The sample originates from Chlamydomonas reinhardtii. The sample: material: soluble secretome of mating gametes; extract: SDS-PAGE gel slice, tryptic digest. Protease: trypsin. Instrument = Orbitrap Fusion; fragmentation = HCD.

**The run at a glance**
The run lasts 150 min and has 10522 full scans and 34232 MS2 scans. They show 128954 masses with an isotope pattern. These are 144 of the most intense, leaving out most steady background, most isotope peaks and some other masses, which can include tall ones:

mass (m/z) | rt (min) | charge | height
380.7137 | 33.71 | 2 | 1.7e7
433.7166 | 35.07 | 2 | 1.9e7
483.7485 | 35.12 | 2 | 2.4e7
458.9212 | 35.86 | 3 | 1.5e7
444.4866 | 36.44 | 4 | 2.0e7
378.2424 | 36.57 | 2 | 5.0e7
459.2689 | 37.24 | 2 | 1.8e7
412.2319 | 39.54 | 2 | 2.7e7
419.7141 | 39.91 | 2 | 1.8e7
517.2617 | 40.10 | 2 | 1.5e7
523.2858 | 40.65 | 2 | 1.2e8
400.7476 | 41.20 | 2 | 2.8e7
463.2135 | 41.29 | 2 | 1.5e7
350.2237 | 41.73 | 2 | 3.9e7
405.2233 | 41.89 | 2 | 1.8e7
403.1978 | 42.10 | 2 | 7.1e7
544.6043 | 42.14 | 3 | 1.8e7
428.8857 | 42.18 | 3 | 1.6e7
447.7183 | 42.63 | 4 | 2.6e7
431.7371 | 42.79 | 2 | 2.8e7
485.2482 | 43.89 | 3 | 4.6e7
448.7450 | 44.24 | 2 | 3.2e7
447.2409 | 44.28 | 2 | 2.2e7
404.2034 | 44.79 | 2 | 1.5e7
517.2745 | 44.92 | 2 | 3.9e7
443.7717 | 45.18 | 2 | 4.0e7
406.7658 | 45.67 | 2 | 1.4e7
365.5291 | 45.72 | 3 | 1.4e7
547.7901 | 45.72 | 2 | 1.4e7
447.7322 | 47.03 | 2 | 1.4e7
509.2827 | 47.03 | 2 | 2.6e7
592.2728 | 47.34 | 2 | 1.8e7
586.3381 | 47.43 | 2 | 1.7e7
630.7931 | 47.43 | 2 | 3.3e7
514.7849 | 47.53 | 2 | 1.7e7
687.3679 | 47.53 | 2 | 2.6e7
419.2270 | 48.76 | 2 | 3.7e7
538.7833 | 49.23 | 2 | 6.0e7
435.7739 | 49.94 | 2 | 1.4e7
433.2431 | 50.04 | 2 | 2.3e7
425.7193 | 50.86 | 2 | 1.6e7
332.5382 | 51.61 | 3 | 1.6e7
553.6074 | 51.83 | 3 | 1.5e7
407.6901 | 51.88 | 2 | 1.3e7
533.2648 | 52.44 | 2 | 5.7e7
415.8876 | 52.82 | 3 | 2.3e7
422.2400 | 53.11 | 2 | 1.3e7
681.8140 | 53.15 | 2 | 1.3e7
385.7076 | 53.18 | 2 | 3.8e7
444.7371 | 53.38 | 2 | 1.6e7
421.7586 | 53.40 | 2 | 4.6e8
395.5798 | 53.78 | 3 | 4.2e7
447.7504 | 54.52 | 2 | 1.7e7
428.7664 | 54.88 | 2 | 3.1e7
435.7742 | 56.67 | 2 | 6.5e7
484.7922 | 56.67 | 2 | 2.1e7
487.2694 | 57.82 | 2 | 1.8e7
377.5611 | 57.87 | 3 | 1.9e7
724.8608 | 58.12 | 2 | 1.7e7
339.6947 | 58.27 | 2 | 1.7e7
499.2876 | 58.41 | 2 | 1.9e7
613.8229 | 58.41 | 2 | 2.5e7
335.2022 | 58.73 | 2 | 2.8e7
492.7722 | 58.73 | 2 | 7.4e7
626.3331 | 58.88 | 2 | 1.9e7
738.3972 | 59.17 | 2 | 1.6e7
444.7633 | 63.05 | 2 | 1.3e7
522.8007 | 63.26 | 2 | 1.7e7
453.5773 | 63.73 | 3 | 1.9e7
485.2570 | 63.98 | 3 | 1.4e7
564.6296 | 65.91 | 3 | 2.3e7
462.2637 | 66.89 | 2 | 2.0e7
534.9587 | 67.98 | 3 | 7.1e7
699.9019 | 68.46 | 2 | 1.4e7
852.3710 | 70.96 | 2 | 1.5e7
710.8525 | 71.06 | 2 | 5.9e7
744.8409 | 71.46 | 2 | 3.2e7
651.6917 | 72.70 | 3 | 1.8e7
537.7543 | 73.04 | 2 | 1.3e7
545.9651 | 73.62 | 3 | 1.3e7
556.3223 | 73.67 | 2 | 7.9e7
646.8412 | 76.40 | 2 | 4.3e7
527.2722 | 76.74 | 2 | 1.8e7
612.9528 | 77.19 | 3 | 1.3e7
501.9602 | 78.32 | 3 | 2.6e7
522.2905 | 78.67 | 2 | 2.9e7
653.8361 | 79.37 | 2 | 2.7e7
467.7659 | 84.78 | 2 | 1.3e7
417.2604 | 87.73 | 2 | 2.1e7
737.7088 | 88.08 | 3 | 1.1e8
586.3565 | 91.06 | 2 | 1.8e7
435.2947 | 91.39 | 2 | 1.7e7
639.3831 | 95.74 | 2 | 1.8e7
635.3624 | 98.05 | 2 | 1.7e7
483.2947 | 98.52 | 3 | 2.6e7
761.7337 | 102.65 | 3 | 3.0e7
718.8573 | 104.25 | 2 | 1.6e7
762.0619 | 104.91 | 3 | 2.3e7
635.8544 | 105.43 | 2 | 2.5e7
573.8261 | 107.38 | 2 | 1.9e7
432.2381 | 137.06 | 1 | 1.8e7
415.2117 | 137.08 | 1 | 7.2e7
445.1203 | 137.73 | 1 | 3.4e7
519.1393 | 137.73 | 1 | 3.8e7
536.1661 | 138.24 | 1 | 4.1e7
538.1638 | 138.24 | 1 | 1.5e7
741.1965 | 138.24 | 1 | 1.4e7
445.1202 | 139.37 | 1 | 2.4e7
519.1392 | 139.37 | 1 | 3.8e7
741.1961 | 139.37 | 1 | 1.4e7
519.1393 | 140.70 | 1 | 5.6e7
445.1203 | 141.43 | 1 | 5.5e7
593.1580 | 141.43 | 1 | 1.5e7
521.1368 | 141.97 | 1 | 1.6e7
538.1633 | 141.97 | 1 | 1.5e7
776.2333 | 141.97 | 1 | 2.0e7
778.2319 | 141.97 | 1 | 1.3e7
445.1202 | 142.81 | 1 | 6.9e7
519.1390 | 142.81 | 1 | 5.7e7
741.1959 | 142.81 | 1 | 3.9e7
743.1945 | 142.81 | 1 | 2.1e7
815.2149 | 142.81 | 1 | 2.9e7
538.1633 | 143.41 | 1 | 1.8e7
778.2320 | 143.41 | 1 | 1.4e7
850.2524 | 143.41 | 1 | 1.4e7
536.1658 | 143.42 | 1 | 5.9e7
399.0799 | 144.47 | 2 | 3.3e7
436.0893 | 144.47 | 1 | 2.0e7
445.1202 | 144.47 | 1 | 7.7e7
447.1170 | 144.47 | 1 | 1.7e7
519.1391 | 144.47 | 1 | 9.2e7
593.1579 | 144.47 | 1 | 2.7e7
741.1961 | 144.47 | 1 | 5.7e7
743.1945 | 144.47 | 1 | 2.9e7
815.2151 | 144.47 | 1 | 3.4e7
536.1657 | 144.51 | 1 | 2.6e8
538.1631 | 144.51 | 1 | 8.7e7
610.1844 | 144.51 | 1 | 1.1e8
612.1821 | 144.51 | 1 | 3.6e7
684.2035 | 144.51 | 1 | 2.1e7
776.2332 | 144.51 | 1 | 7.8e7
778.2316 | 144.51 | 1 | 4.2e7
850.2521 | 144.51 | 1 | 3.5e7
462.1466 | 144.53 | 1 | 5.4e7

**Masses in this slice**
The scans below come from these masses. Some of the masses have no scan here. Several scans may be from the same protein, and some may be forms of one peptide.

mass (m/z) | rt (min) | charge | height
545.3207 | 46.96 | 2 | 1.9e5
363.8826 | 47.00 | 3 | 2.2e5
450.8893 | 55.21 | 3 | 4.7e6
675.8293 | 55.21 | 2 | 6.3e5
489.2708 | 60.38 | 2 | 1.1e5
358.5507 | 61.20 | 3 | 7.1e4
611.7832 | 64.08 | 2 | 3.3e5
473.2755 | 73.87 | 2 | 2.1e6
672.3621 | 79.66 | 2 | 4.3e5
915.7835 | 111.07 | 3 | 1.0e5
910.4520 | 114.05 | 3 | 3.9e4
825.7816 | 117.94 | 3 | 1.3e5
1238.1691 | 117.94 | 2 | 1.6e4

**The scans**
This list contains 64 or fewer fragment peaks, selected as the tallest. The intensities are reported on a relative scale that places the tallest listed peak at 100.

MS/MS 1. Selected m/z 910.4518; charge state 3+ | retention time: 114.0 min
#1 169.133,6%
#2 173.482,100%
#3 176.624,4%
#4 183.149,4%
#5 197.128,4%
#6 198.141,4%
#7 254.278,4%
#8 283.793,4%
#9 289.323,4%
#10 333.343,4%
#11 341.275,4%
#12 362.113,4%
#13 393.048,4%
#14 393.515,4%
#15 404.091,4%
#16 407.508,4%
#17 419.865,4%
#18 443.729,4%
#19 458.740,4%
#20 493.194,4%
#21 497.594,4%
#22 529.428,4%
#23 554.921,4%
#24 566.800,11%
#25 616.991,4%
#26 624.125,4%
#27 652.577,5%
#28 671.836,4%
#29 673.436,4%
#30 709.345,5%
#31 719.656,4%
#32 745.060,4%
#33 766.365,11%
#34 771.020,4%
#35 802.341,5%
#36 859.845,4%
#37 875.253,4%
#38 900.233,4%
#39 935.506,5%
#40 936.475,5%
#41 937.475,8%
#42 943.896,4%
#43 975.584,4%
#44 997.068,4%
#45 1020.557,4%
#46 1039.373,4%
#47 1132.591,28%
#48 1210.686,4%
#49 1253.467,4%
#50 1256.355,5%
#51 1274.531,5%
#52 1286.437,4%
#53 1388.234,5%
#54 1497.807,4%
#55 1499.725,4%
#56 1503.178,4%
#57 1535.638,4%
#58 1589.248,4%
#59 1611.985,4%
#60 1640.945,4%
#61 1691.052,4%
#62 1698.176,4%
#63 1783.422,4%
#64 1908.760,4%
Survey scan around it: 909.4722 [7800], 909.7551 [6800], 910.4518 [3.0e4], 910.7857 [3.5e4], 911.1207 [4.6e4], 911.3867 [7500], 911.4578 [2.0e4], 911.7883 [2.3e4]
Fragment annotation: y11++ at 566.800, y6 at 709.345, y7 at 766.365, b8 at 802.341, y9 at 936.475, y11 at 1132.591, b14 at 1274.531
Sequence: NGDADVMVAGGSEAPIIPVGLGGFVAC[Carbamidomethyl]R
Posterior probability: 60%

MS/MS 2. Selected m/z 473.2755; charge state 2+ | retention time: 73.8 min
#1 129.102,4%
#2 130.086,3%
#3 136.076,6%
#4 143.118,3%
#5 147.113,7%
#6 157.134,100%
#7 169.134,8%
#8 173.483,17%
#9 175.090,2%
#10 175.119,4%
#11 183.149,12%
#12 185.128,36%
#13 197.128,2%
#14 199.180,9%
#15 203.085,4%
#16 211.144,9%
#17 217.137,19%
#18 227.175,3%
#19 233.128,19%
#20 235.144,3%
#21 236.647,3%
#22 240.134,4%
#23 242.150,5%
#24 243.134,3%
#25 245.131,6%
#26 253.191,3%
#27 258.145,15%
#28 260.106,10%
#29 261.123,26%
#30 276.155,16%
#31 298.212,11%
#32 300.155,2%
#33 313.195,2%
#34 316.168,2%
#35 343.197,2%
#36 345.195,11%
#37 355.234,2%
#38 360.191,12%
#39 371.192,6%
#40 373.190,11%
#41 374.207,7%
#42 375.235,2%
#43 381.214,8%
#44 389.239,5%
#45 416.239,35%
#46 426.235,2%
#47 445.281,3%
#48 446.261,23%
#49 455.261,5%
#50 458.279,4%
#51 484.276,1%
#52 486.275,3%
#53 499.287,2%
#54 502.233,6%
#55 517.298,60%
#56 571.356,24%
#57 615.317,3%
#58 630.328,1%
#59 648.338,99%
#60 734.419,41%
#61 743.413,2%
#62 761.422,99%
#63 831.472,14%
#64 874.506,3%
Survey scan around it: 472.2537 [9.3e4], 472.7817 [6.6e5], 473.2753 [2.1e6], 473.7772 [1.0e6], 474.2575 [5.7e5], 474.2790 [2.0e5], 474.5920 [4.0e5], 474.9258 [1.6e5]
Fragment annotation: y1-H2O at 129.102, y1-NH3 at 130.086, y1 at 147.113, a2 at 157.134, int(MA-CO) at 175.090, b2 at 185.128, int(LI-CO) at 199.180, int(MA) at 203.085, int(IM-CO) at 217.137, int(LI) at 227.175, int(AGL) at 242.150, int(LE) at 243.134, int(IM) at 245.131, y2-H2O at 258.145, int(MAG) at 260.106, y2 at 276.155, b3 at 298.212, int(GLE) at 300.155, int(IMA) at 316.168, int(AGLE) at 371.192, int(IMAG) at 373.190, y7++ at 381.214, y3 at 389.239, y4 at 446.261, y5-H2O at 499.287, y5 at 517.298, y6-H2O at 630.328, y6 at 648.338, y7-H2O at 743.413, y7 at 761.422, y8 at 874.506
Sequence: ALIMAGLEK
Posterior probability: 99%
Probably co-isolated: LPYVPLSR [z=2] - y1 at 175.119, b2 at 211.144, b3 at 374.207, y3 at 375.235, y5 at 571.356, y6 at 734.419, y7 at 831.472

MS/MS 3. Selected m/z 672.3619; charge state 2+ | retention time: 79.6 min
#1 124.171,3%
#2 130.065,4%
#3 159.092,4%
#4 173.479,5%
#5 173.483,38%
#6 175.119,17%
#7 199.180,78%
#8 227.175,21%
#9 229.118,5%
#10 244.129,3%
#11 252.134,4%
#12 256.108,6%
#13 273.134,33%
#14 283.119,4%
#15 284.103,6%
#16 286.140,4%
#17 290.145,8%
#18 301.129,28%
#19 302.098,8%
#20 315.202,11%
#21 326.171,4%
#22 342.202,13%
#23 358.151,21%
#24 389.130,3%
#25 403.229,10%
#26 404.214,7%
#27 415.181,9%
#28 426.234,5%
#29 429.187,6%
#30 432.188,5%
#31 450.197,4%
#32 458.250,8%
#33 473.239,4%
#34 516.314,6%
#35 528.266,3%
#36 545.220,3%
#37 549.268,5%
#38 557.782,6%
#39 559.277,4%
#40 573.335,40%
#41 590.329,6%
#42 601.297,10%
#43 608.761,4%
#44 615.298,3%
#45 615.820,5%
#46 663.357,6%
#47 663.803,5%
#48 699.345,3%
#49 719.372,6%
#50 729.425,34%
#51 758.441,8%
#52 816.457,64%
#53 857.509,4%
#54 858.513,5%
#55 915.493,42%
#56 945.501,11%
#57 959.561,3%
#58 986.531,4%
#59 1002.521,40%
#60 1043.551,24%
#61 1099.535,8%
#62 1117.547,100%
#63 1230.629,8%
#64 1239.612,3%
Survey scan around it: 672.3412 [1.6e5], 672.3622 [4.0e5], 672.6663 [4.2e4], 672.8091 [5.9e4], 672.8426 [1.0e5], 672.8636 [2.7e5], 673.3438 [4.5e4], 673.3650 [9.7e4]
Fragment annotation: y1 at 175.119, a2 at 199.180, b2 at 227.175, int(LN[Deamidated]) at 229.118, int(SGV) at 244.129, int(LN[Deamidated]G) at 286.140, y2 at 290.145, int(N[Deamidated]GE) at 302.098, b3 at 342.202, int(N[Deamidated]GES) at 389.130, y3 at 403.229, int(LN[Deamidated]GE) at 415.181, y4 at 516.314, b5 at 528.266, y11++ at 559.277, y5 at 573.335, b6 at 615.298, y12++ at 615.820, parent-H2O++ at 663.357, y7 at 729.425, y8 at 816.457, y9 at 945.501, y10 at 1002.521, y11-H2O at 1099.535, y11 at 1117.547, y12 at 1230.629
Sequence: LLN[Deamidated]GESGVGLIDR
Posterior probability: 99%

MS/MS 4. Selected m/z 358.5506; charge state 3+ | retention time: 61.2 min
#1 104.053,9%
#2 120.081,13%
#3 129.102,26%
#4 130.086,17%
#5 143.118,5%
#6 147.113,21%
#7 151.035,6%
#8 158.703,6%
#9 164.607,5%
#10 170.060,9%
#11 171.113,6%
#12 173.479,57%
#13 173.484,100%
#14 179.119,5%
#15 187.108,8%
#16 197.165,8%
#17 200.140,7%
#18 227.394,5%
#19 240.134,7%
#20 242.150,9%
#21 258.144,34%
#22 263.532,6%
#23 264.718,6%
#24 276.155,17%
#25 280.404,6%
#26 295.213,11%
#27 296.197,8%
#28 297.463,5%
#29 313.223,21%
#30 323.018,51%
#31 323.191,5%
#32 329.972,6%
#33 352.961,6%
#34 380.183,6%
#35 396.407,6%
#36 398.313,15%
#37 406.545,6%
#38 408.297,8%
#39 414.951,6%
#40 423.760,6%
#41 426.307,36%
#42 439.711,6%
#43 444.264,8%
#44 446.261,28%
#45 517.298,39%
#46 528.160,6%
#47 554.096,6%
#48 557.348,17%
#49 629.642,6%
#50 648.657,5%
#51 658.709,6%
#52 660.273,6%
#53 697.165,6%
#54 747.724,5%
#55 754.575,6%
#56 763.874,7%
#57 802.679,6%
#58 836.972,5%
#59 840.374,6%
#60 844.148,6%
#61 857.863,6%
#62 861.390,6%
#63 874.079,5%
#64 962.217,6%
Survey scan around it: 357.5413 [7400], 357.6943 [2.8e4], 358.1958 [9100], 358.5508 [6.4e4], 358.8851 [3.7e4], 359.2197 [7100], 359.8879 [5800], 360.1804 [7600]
Compared with scan 2, the neutral mass is about 128.09 Da heavier. The peaks in common include that scan's y1, y2, y4 and y5. Shifted by that mass: that scan's b2 to 313.223 (b3 here), b3 to 426.307 (b4 here).
Fragment annotation: imm M at 104.053, y1-H2O at 129.102, y1-NH3 at 130.086, y1 at 147.113, b2 at 200.140, int(AGL) at 242.150, y2-H2O at 258.144, y2 at 276.155, b3-H2O at 295.213, b3-NH3 at 296.197, b3 at 313.223, a4 at 398.313, b4-H2O at 408.297, b4 at 426.307, y4 at 446.261, y5 at 517.298, b5 at 557.348
Sequence: KALIMAGLEK
Posterior probability: 99%

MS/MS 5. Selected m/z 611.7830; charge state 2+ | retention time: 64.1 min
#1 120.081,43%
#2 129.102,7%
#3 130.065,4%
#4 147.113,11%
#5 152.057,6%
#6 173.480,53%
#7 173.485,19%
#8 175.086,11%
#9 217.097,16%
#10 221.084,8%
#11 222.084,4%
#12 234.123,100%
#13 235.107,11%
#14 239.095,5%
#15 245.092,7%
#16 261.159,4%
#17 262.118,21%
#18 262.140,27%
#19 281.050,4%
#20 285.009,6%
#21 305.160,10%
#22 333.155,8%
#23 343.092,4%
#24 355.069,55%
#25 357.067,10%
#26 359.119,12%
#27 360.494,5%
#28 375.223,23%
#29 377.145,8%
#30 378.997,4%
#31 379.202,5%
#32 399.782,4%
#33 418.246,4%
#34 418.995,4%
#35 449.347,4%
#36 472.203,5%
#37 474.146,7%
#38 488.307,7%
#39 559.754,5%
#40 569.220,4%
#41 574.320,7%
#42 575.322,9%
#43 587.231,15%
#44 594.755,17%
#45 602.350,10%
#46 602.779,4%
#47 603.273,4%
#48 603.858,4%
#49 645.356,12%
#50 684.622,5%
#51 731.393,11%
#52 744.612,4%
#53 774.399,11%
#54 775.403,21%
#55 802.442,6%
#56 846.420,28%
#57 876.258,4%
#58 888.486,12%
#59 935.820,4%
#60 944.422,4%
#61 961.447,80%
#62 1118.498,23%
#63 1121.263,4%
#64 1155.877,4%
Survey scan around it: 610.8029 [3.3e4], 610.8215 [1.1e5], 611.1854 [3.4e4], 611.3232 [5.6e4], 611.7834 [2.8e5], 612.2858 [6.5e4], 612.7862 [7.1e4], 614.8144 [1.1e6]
Fragment annotation: imm F at 120.081, y1-H2O at 129.102, y1 at 147.113, a2 at 234.123, b2-NH3 at 245.092, b2 at 262.118, y2 at 262.140, int(DEN) at 359.119, y3 at 375.223, b3 at 377.145, int(DENL) at 472.203, int(DDEN) at 474.146, y4 at 488.307, y5 at 602.350, parent-H2O++ at 602.779, parent-NH3++ at 603.273, y6 at 731.393, y7 at 846.420, y8-NH3 at 944.422, y8 at 961.447
Sequence: NFDDENLIDK
Posterior probability: 99%
Probably co-isolated: GGAFLEAPVSGSK [z=2] - b4 at 333.155, y6 at 574.320, y7 at 645.356, y8 at 774.399

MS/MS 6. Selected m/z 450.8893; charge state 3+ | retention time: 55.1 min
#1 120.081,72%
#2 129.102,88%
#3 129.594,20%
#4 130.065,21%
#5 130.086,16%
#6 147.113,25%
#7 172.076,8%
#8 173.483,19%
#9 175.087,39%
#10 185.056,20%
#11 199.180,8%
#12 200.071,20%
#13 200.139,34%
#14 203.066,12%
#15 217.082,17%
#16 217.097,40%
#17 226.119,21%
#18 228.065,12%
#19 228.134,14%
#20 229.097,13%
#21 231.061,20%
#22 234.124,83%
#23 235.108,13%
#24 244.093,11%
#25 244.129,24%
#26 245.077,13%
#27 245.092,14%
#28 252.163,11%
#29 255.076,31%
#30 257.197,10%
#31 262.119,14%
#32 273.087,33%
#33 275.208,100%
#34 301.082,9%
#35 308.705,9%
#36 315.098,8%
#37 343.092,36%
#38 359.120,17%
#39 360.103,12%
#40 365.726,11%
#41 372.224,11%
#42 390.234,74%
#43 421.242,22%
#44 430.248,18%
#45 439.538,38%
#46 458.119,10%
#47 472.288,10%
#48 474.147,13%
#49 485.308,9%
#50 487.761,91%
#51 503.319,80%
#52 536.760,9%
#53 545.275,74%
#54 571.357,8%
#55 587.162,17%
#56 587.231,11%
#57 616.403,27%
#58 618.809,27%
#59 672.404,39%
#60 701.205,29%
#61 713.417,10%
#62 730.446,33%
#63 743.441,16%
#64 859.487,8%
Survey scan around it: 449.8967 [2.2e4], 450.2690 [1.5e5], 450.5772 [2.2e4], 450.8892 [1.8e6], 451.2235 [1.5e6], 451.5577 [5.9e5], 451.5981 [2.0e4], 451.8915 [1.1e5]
Against scan 5, the neutral mass is about 128.09 Da heavier. Shared peaks include scan 5's b2 and y1. Moved by the same mass: scan 5's y2 to 390.234 (y3 here), y3 to 503.319 (y4 here), y4 to 616.403 (y5 here), y5 to 730.446 (y6 here), y6 to 859.487 (y7 here).
Fragment annotation: imm F at 120.081, y1-H2O at 129.102, y2-NH3++ at 129.594, y1-NH3 at 130.086, y1 at 147.113, int(NL-CO) at 200.139, int(DD-CO) at 203.066, int(DE-CO) at 217.082, int(NL) at 228.134, int(DD) at 231.061, a2 at 234.124, int(EN) at 244.093, int(DK) at 244.129, int(DE) at 245.077, b2-NH3 at 245.092, y4++ at 252.163, y2-H2O at 257.197, b2 at 262.119, y2 at 275.208, y5++ at 308.705, int(DEN) at 359.120, int(DDE) at 360.103, y6++ at 365.726, y3-H2O at 372.224, y3 at 390.234, y7-H2O++ at 421.242, y7++ at 430.248, int(DDEN) at 474.147, y4-H2O at 485.308, y8++ at 487.761, y4 at 503.319, y9-NH3++ at 536.760, y9++ at 545.275, y5 at 616.403, y10++ at 618.809, y6-NH3 at 713.417, y6 at 730.446, y7 at 859.487
Sequence: NFDDENLIDKK
Posterior probability: 99%

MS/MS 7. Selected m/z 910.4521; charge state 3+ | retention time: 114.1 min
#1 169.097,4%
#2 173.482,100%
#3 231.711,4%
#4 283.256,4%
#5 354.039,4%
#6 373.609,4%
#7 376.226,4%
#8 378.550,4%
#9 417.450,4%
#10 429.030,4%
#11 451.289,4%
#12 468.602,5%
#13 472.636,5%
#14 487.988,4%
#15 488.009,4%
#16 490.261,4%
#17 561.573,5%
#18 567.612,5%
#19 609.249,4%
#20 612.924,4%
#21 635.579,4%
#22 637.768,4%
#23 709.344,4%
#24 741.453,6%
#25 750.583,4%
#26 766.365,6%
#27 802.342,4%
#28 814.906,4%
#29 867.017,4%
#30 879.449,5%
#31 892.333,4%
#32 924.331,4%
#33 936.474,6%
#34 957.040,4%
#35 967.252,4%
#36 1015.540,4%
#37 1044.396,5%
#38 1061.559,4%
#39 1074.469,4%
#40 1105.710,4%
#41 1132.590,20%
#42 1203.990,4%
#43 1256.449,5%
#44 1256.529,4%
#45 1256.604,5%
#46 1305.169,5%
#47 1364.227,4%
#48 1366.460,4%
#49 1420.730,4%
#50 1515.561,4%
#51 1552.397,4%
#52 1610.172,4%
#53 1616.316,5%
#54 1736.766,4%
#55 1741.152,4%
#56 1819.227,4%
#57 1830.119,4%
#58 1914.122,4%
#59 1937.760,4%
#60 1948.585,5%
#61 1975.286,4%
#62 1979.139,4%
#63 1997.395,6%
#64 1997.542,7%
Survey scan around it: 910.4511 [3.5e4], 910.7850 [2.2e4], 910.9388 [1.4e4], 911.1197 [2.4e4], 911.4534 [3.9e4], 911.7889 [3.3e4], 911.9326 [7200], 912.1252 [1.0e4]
Fragment annotation: y6 at 709.344, y7 at 766.365, b8 at 802.342, y8 at 879.449, y9 at 936.474, y11 at 1132.590, b14-H2O at 1256.529
Sequence: NGDADVMVAGGSEAPIIPVGLGGFVAC[Carbamidomethyl]R
Posterior probability: 90%

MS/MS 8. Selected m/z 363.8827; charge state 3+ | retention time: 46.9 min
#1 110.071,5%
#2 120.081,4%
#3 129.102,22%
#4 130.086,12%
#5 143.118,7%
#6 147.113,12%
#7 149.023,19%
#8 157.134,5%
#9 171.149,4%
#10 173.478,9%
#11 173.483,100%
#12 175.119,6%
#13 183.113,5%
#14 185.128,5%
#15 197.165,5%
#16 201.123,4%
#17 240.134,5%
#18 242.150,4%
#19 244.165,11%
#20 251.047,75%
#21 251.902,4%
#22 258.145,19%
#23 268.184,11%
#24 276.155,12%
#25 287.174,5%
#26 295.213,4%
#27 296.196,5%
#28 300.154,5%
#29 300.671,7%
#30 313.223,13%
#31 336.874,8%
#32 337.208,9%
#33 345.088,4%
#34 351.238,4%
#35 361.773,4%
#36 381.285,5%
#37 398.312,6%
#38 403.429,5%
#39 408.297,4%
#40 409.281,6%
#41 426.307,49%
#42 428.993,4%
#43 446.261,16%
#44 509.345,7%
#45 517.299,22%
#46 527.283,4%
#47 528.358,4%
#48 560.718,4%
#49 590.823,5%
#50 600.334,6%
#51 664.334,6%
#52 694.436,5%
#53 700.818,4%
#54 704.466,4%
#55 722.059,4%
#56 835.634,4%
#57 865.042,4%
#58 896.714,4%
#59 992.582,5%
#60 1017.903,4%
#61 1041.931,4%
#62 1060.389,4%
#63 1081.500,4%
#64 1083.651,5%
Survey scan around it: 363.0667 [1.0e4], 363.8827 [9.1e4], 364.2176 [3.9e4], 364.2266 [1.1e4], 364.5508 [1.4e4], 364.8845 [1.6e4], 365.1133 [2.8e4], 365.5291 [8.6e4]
Against scan 4, this peptide measures about 16.00 Da heavier. Shared peaks include that scan's b3, b4, y1, y2, y4 and y5.
Fragment annotation: y1-H2O at 129.102, y1-NH3 at 130.086, y1 at 147.113, b2-NH3 at 183.113, int(AGL) at 242.150, y2-H2O at 258.145, y2 at 276.155, b5++ at 287.174, b3-H2O at 295.213, b3-NH3 at 296.196, int(GLE) at 300.154, b3 at 313.223, a4 at 398.312, b4-H2O at 408.297, b4-NH3 at 409.281, b4 at 426.307, y4 at 446.261, b5-CH4SO at 509.345, y5 at 517.299, y6-CH4SO at 600.334, y6 at 664.334
Sequence: KALIM[Oxidation]AGLEK
Posterior probability: 99%

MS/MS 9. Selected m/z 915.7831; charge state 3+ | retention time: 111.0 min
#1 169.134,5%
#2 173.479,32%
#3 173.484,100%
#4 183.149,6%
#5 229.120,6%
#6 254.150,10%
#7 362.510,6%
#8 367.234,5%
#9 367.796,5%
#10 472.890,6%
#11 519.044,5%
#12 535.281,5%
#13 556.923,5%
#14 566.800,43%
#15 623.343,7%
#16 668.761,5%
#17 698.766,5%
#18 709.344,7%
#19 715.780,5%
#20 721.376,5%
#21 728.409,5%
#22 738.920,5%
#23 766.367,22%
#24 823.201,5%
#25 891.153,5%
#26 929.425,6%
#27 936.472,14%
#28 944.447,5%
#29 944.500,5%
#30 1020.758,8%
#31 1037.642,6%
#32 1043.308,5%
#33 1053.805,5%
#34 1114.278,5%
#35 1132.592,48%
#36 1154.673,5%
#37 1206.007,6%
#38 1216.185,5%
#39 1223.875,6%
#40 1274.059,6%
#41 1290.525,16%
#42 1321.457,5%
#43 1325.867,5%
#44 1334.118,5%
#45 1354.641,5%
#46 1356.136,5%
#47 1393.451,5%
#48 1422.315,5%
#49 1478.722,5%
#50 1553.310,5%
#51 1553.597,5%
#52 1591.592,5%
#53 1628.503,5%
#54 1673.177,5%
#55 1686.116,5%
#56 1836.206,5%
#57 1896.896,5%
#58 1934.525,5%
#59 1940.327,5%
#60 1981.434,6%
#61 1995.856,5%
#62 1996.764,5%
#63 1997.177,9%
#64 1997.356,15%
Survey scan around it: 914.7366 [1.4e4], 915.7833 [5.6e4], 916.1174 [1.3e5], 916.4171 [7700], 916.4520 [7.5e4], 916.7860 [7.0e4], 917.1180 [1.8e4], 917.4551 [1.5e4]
Against scan 7, the neutral mass is about 15.99 Da heavier. The peaks in common include that scan's y6, y7, y9 and y11.
Fragment annotation: int(PVG) at 254.150, int(IPVG) at 367.234, y11++ at 566.800, y12++ at 623.343, y6 at 709.344, y14++ at 728.409, y7 at 766.367, y9 at 936.472, y11 at 1132.592, b14 at 1290.525
Sequence: NGDADVM[Oxidation]VAGGSEAPIIPVGLGGFVAC[Carbamidomethyl]R
Posterior probability: 60%

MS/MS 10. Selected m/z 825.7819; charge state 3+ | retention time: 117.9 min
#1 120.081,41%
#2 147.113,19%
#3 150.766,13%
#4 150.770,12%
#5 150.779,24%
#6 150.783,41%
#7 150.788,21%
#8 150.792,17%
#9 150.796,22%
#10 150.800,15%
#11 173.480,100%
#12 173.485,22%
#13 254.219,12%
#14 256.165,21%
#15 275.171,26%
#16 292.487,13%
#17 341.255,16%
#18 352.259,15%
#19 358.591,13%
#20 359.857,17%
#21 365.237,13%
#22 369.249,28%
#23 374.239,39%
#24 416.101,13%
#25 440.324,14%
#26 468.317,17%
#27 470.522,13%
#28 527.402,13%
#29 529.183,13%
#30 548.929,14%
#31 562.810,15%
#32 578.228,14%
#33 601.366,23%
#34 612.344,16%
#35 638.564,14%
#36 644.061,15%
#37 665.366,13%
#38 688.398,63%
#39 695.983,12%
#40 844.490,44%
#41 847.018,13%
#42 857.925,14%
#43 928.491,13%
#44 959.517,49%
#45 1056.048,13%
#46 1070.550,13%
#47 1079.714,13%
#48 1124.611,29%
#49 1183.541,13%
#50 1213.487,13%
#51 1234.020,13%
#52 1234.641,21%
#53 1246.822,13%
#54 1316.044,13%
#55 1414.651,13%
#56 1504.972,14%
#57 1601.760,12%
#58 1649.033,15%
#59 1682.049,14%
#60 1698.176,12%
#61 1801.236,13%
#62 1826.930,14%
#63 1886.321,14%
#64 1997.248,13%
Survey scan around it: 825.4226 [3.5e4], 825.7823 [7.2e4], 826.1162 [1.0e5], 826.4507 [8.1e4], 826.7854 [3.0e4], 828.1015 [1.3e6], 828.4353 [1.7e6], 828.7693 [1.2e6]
Fragment annotation: imm F at 120.081, y1 at 147.113, b3 at 256.165, y2 at 275.171, a4 at 341.255, b4 at 369.249, y3 at 374.239, a5 at 440.324, b5 at 468.317, y5 at 601.366, y6 at 688.398, y8 at 844.490, b11 at 928.491, y9 at 959.517, y10-NH3 at 1070.550, b13-H2O at 1124.611, y11 at 1234.641
Sequence: VGVLVGTGMGGLTVFQDGVSNLVQK
Posterior probability: 99%

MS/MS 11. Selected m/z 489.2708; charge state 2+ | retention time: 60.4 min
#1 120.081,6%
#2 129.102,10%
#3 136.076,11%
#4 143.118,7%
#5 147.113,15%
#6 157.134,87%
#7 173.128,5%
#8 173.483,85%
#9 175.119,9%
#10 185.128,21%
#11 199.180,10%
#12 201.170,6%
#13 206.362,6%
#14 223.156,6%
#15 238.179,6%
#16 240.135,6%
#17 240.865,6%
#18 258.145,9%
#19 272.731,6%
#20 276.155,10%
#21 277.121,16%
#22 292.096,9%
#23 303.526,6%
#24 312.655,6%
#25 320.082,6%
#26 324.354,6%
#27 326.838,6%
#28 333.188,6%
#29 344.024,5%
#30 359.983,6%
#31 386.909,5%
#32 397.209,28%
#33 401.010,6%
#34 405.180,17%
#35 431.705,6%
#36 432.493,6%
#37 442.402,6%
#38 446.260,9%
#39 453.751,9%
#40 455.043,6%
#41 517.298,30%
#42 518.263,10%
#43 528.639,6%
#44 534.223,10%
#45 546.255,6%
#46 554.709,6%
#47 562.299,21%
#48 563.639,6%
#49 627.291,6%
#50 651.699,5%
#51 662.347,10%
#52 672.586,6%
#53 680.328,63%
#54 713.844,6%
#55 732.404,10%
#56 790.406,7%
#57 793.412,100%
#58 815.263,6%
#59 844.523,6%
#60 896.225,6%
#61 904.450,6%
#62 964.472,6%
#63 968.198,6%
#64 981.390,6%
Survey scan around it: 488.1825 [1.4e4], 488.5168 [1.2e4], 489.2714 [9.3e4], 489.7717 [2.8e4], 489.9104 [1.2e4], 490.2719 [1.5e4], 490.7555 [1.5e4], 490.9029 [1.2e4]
Compared with scan 2, this peptide measures about 31.99 Da heavier. Shared peaks include that scan's b2, y1, y2, y4 and y5. Moved by the same mass, divided by the ion's charge: that scan's y6 to 680.328, y7 to 793.412, y7++ to 397.209.
Fragment annotation: y1-H2O at 129.102, y1 at 147.113, a2 at 157.134, b2 at 185.128, y2-H2O at 258.145, y2 at 276.155, int(IM[Dioxidation]) at 277.121, int(M[Dioxidation]AG) at 292.096, y7++ at 397.209, int(IM[Dioxidation]AG) at 405.180, y4 at 446.260, y8++ at 453.751, y5 at 517.298, y6 at 680.328, y7 at 793.412
Sequence: ALIM[Dioxidation]AGLEK
Posterior probability: 90%

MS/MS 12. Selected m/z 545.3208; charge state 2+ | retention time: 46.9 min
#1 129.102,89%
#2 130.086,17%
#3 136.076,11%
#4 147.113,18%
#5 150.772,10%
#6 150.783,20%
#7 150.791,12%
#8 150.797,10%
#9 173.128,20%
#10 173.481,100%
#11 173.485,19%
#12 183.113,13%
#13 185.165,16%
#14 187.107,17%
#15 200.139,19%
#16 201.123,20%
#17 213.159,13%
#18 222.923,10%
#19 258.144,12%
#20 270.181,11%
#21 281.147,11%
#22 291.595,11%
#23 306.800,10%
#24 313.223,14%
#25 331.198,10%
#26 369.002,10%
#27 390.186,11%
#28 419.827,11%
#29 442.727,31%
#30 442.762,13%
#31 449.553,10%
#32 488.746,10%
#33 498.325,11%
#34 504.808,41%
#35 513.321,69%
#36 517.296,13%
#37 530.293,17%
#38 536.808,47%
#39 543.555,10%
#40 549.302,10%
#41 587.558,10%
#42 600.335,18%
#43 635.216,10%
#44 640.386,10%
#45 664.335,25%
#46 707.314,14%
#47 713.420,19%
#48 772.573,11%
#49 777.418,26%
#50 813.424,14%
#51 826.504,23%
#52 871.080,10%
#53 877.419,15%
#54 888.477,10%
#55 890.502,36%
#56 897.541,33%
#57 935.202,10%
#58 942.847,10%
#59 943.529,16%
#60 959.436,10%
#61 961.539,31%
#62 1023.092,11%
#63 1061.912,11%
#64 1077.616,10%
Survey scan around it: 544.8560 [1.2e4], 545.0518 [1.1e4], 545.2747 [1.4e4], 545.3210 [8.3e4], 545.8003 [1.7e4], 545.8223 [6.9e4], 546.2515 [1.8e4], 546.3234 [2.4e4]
Same neutral mass as scan 8, at another charge and at about the same time. The peaks in common include scan 8's b3, y1, y5 and y6.
Fragment annotation: y1-H2O at 129.102, y1-NH3 at 130.086, y1 at 147.113, b2-NH3 at 183.113, b2 at 200.139, y2-H2O at 258.144, b3 at 313.223, parent-CH4SO++ at 513.321, y5 at 517.296, parent-NH3++ at 536.808, y6-CH4SO at 600.335, y6 at 664.335, y7-CH4SO at 713.420, y7 at 777.418, y8-CH4SO at 826.504, y8 at 890.502, y9-CH4SO at 897.541, b9 at 943.529, y9 at 961.539
Sequence: KALIM[Oxidation]AGLEK
Posterior probability: 99%

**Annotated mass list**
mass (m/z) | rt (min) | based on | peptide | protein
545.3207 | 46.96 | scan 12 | KALIM[Oxidation]AGLEK | 3-oxoacyl-[acyl-carrier-protein] synthase (A0A2K3D7U3)
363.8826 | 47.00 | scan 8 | KALIM[Oxidation]AGLEK | 3-oxoacyl-[acyl-carrier-protein] synthase (A0A2K3D7U3)
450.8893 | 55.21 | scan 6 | NFDDENLIDKK | 3-oxoacyl-[acyl-carrier-protein] synthase (A0A2K3D7U3)
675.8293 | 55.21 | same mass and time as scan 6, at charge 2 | NFDDENLIDKK | 3-oxoacyl-[acyl-carrier-protein] synthase (A0A2K3D7U3)
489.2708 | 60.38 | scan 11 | ALIM[Dioxidation]AGLEK | 3-oxoacyl-[acyl-carrier-protein] synthase (A0A2K3D7U3)
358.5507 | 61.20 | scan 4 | KALIMAGLEK | 3-oxoacyl-[acyl-carrier-protein] synthase (A0A2K3D7U3)
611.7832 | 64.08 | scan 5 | NFDDENLIDK | 3-oxoacyl-[acyl-carrier-protein] synthase (A0A2K3D7U3)
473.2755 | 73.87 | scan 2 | ALIMAGLEK | 3-oxoacyl-[acyl-carrier-protein] synthase (A0A2K3D7U3)
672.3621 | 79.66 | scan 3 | LLN[Deamidated]GESGVGLIDR | 3-oxoacyl-[acyl-carrier-protein] synthase (A0A2K3D7U3)
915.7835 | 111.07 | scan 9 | NGDADVM[Oxidation]VAGGSEAPIIPVGLGGFVAC[Carbamidomethyl]R (uncertain) | 3-oxoacyl-[acyl-carrier-protein] synthase (A0A2K3D7U3), if the peptide is right
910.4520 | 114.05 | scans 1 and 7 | NGDADVMVAGGSEAPIIPVGLGGFVAC[Carbamidomethyl]R | 3-oxoacyl-[acyl-carrier-protein] synthase (A0A2K3D7U3)
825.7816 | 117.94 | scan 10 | VGVLVGTGMGGLTVFQDGVSNLVQK | 3-oxoacyl-[acyl-carrier-protein] synthase (A0A2K3D7U3)
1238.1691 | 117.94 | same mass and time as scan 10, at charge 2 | VGVLVGTGMGGLTVFQDGVSNLVQK | 3-oxoacyl-[acyl-carrier-protein] synthase (A0A2K3D7U3)

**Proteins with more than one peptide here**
- Scans 2, 3, 4, 5, 6, 7, 8, 10, 11 and 12: 7 peptides of 3-oxoacyl-[acyl-carrier-protein] synthase (CHLRE_11g467723v5, A0A2K3D7U3). These scans cover residues 61-73, 89-99, 117-126, 141-165 and 220-247 of its 454 residues. Scans 1 and 9 may belong here too.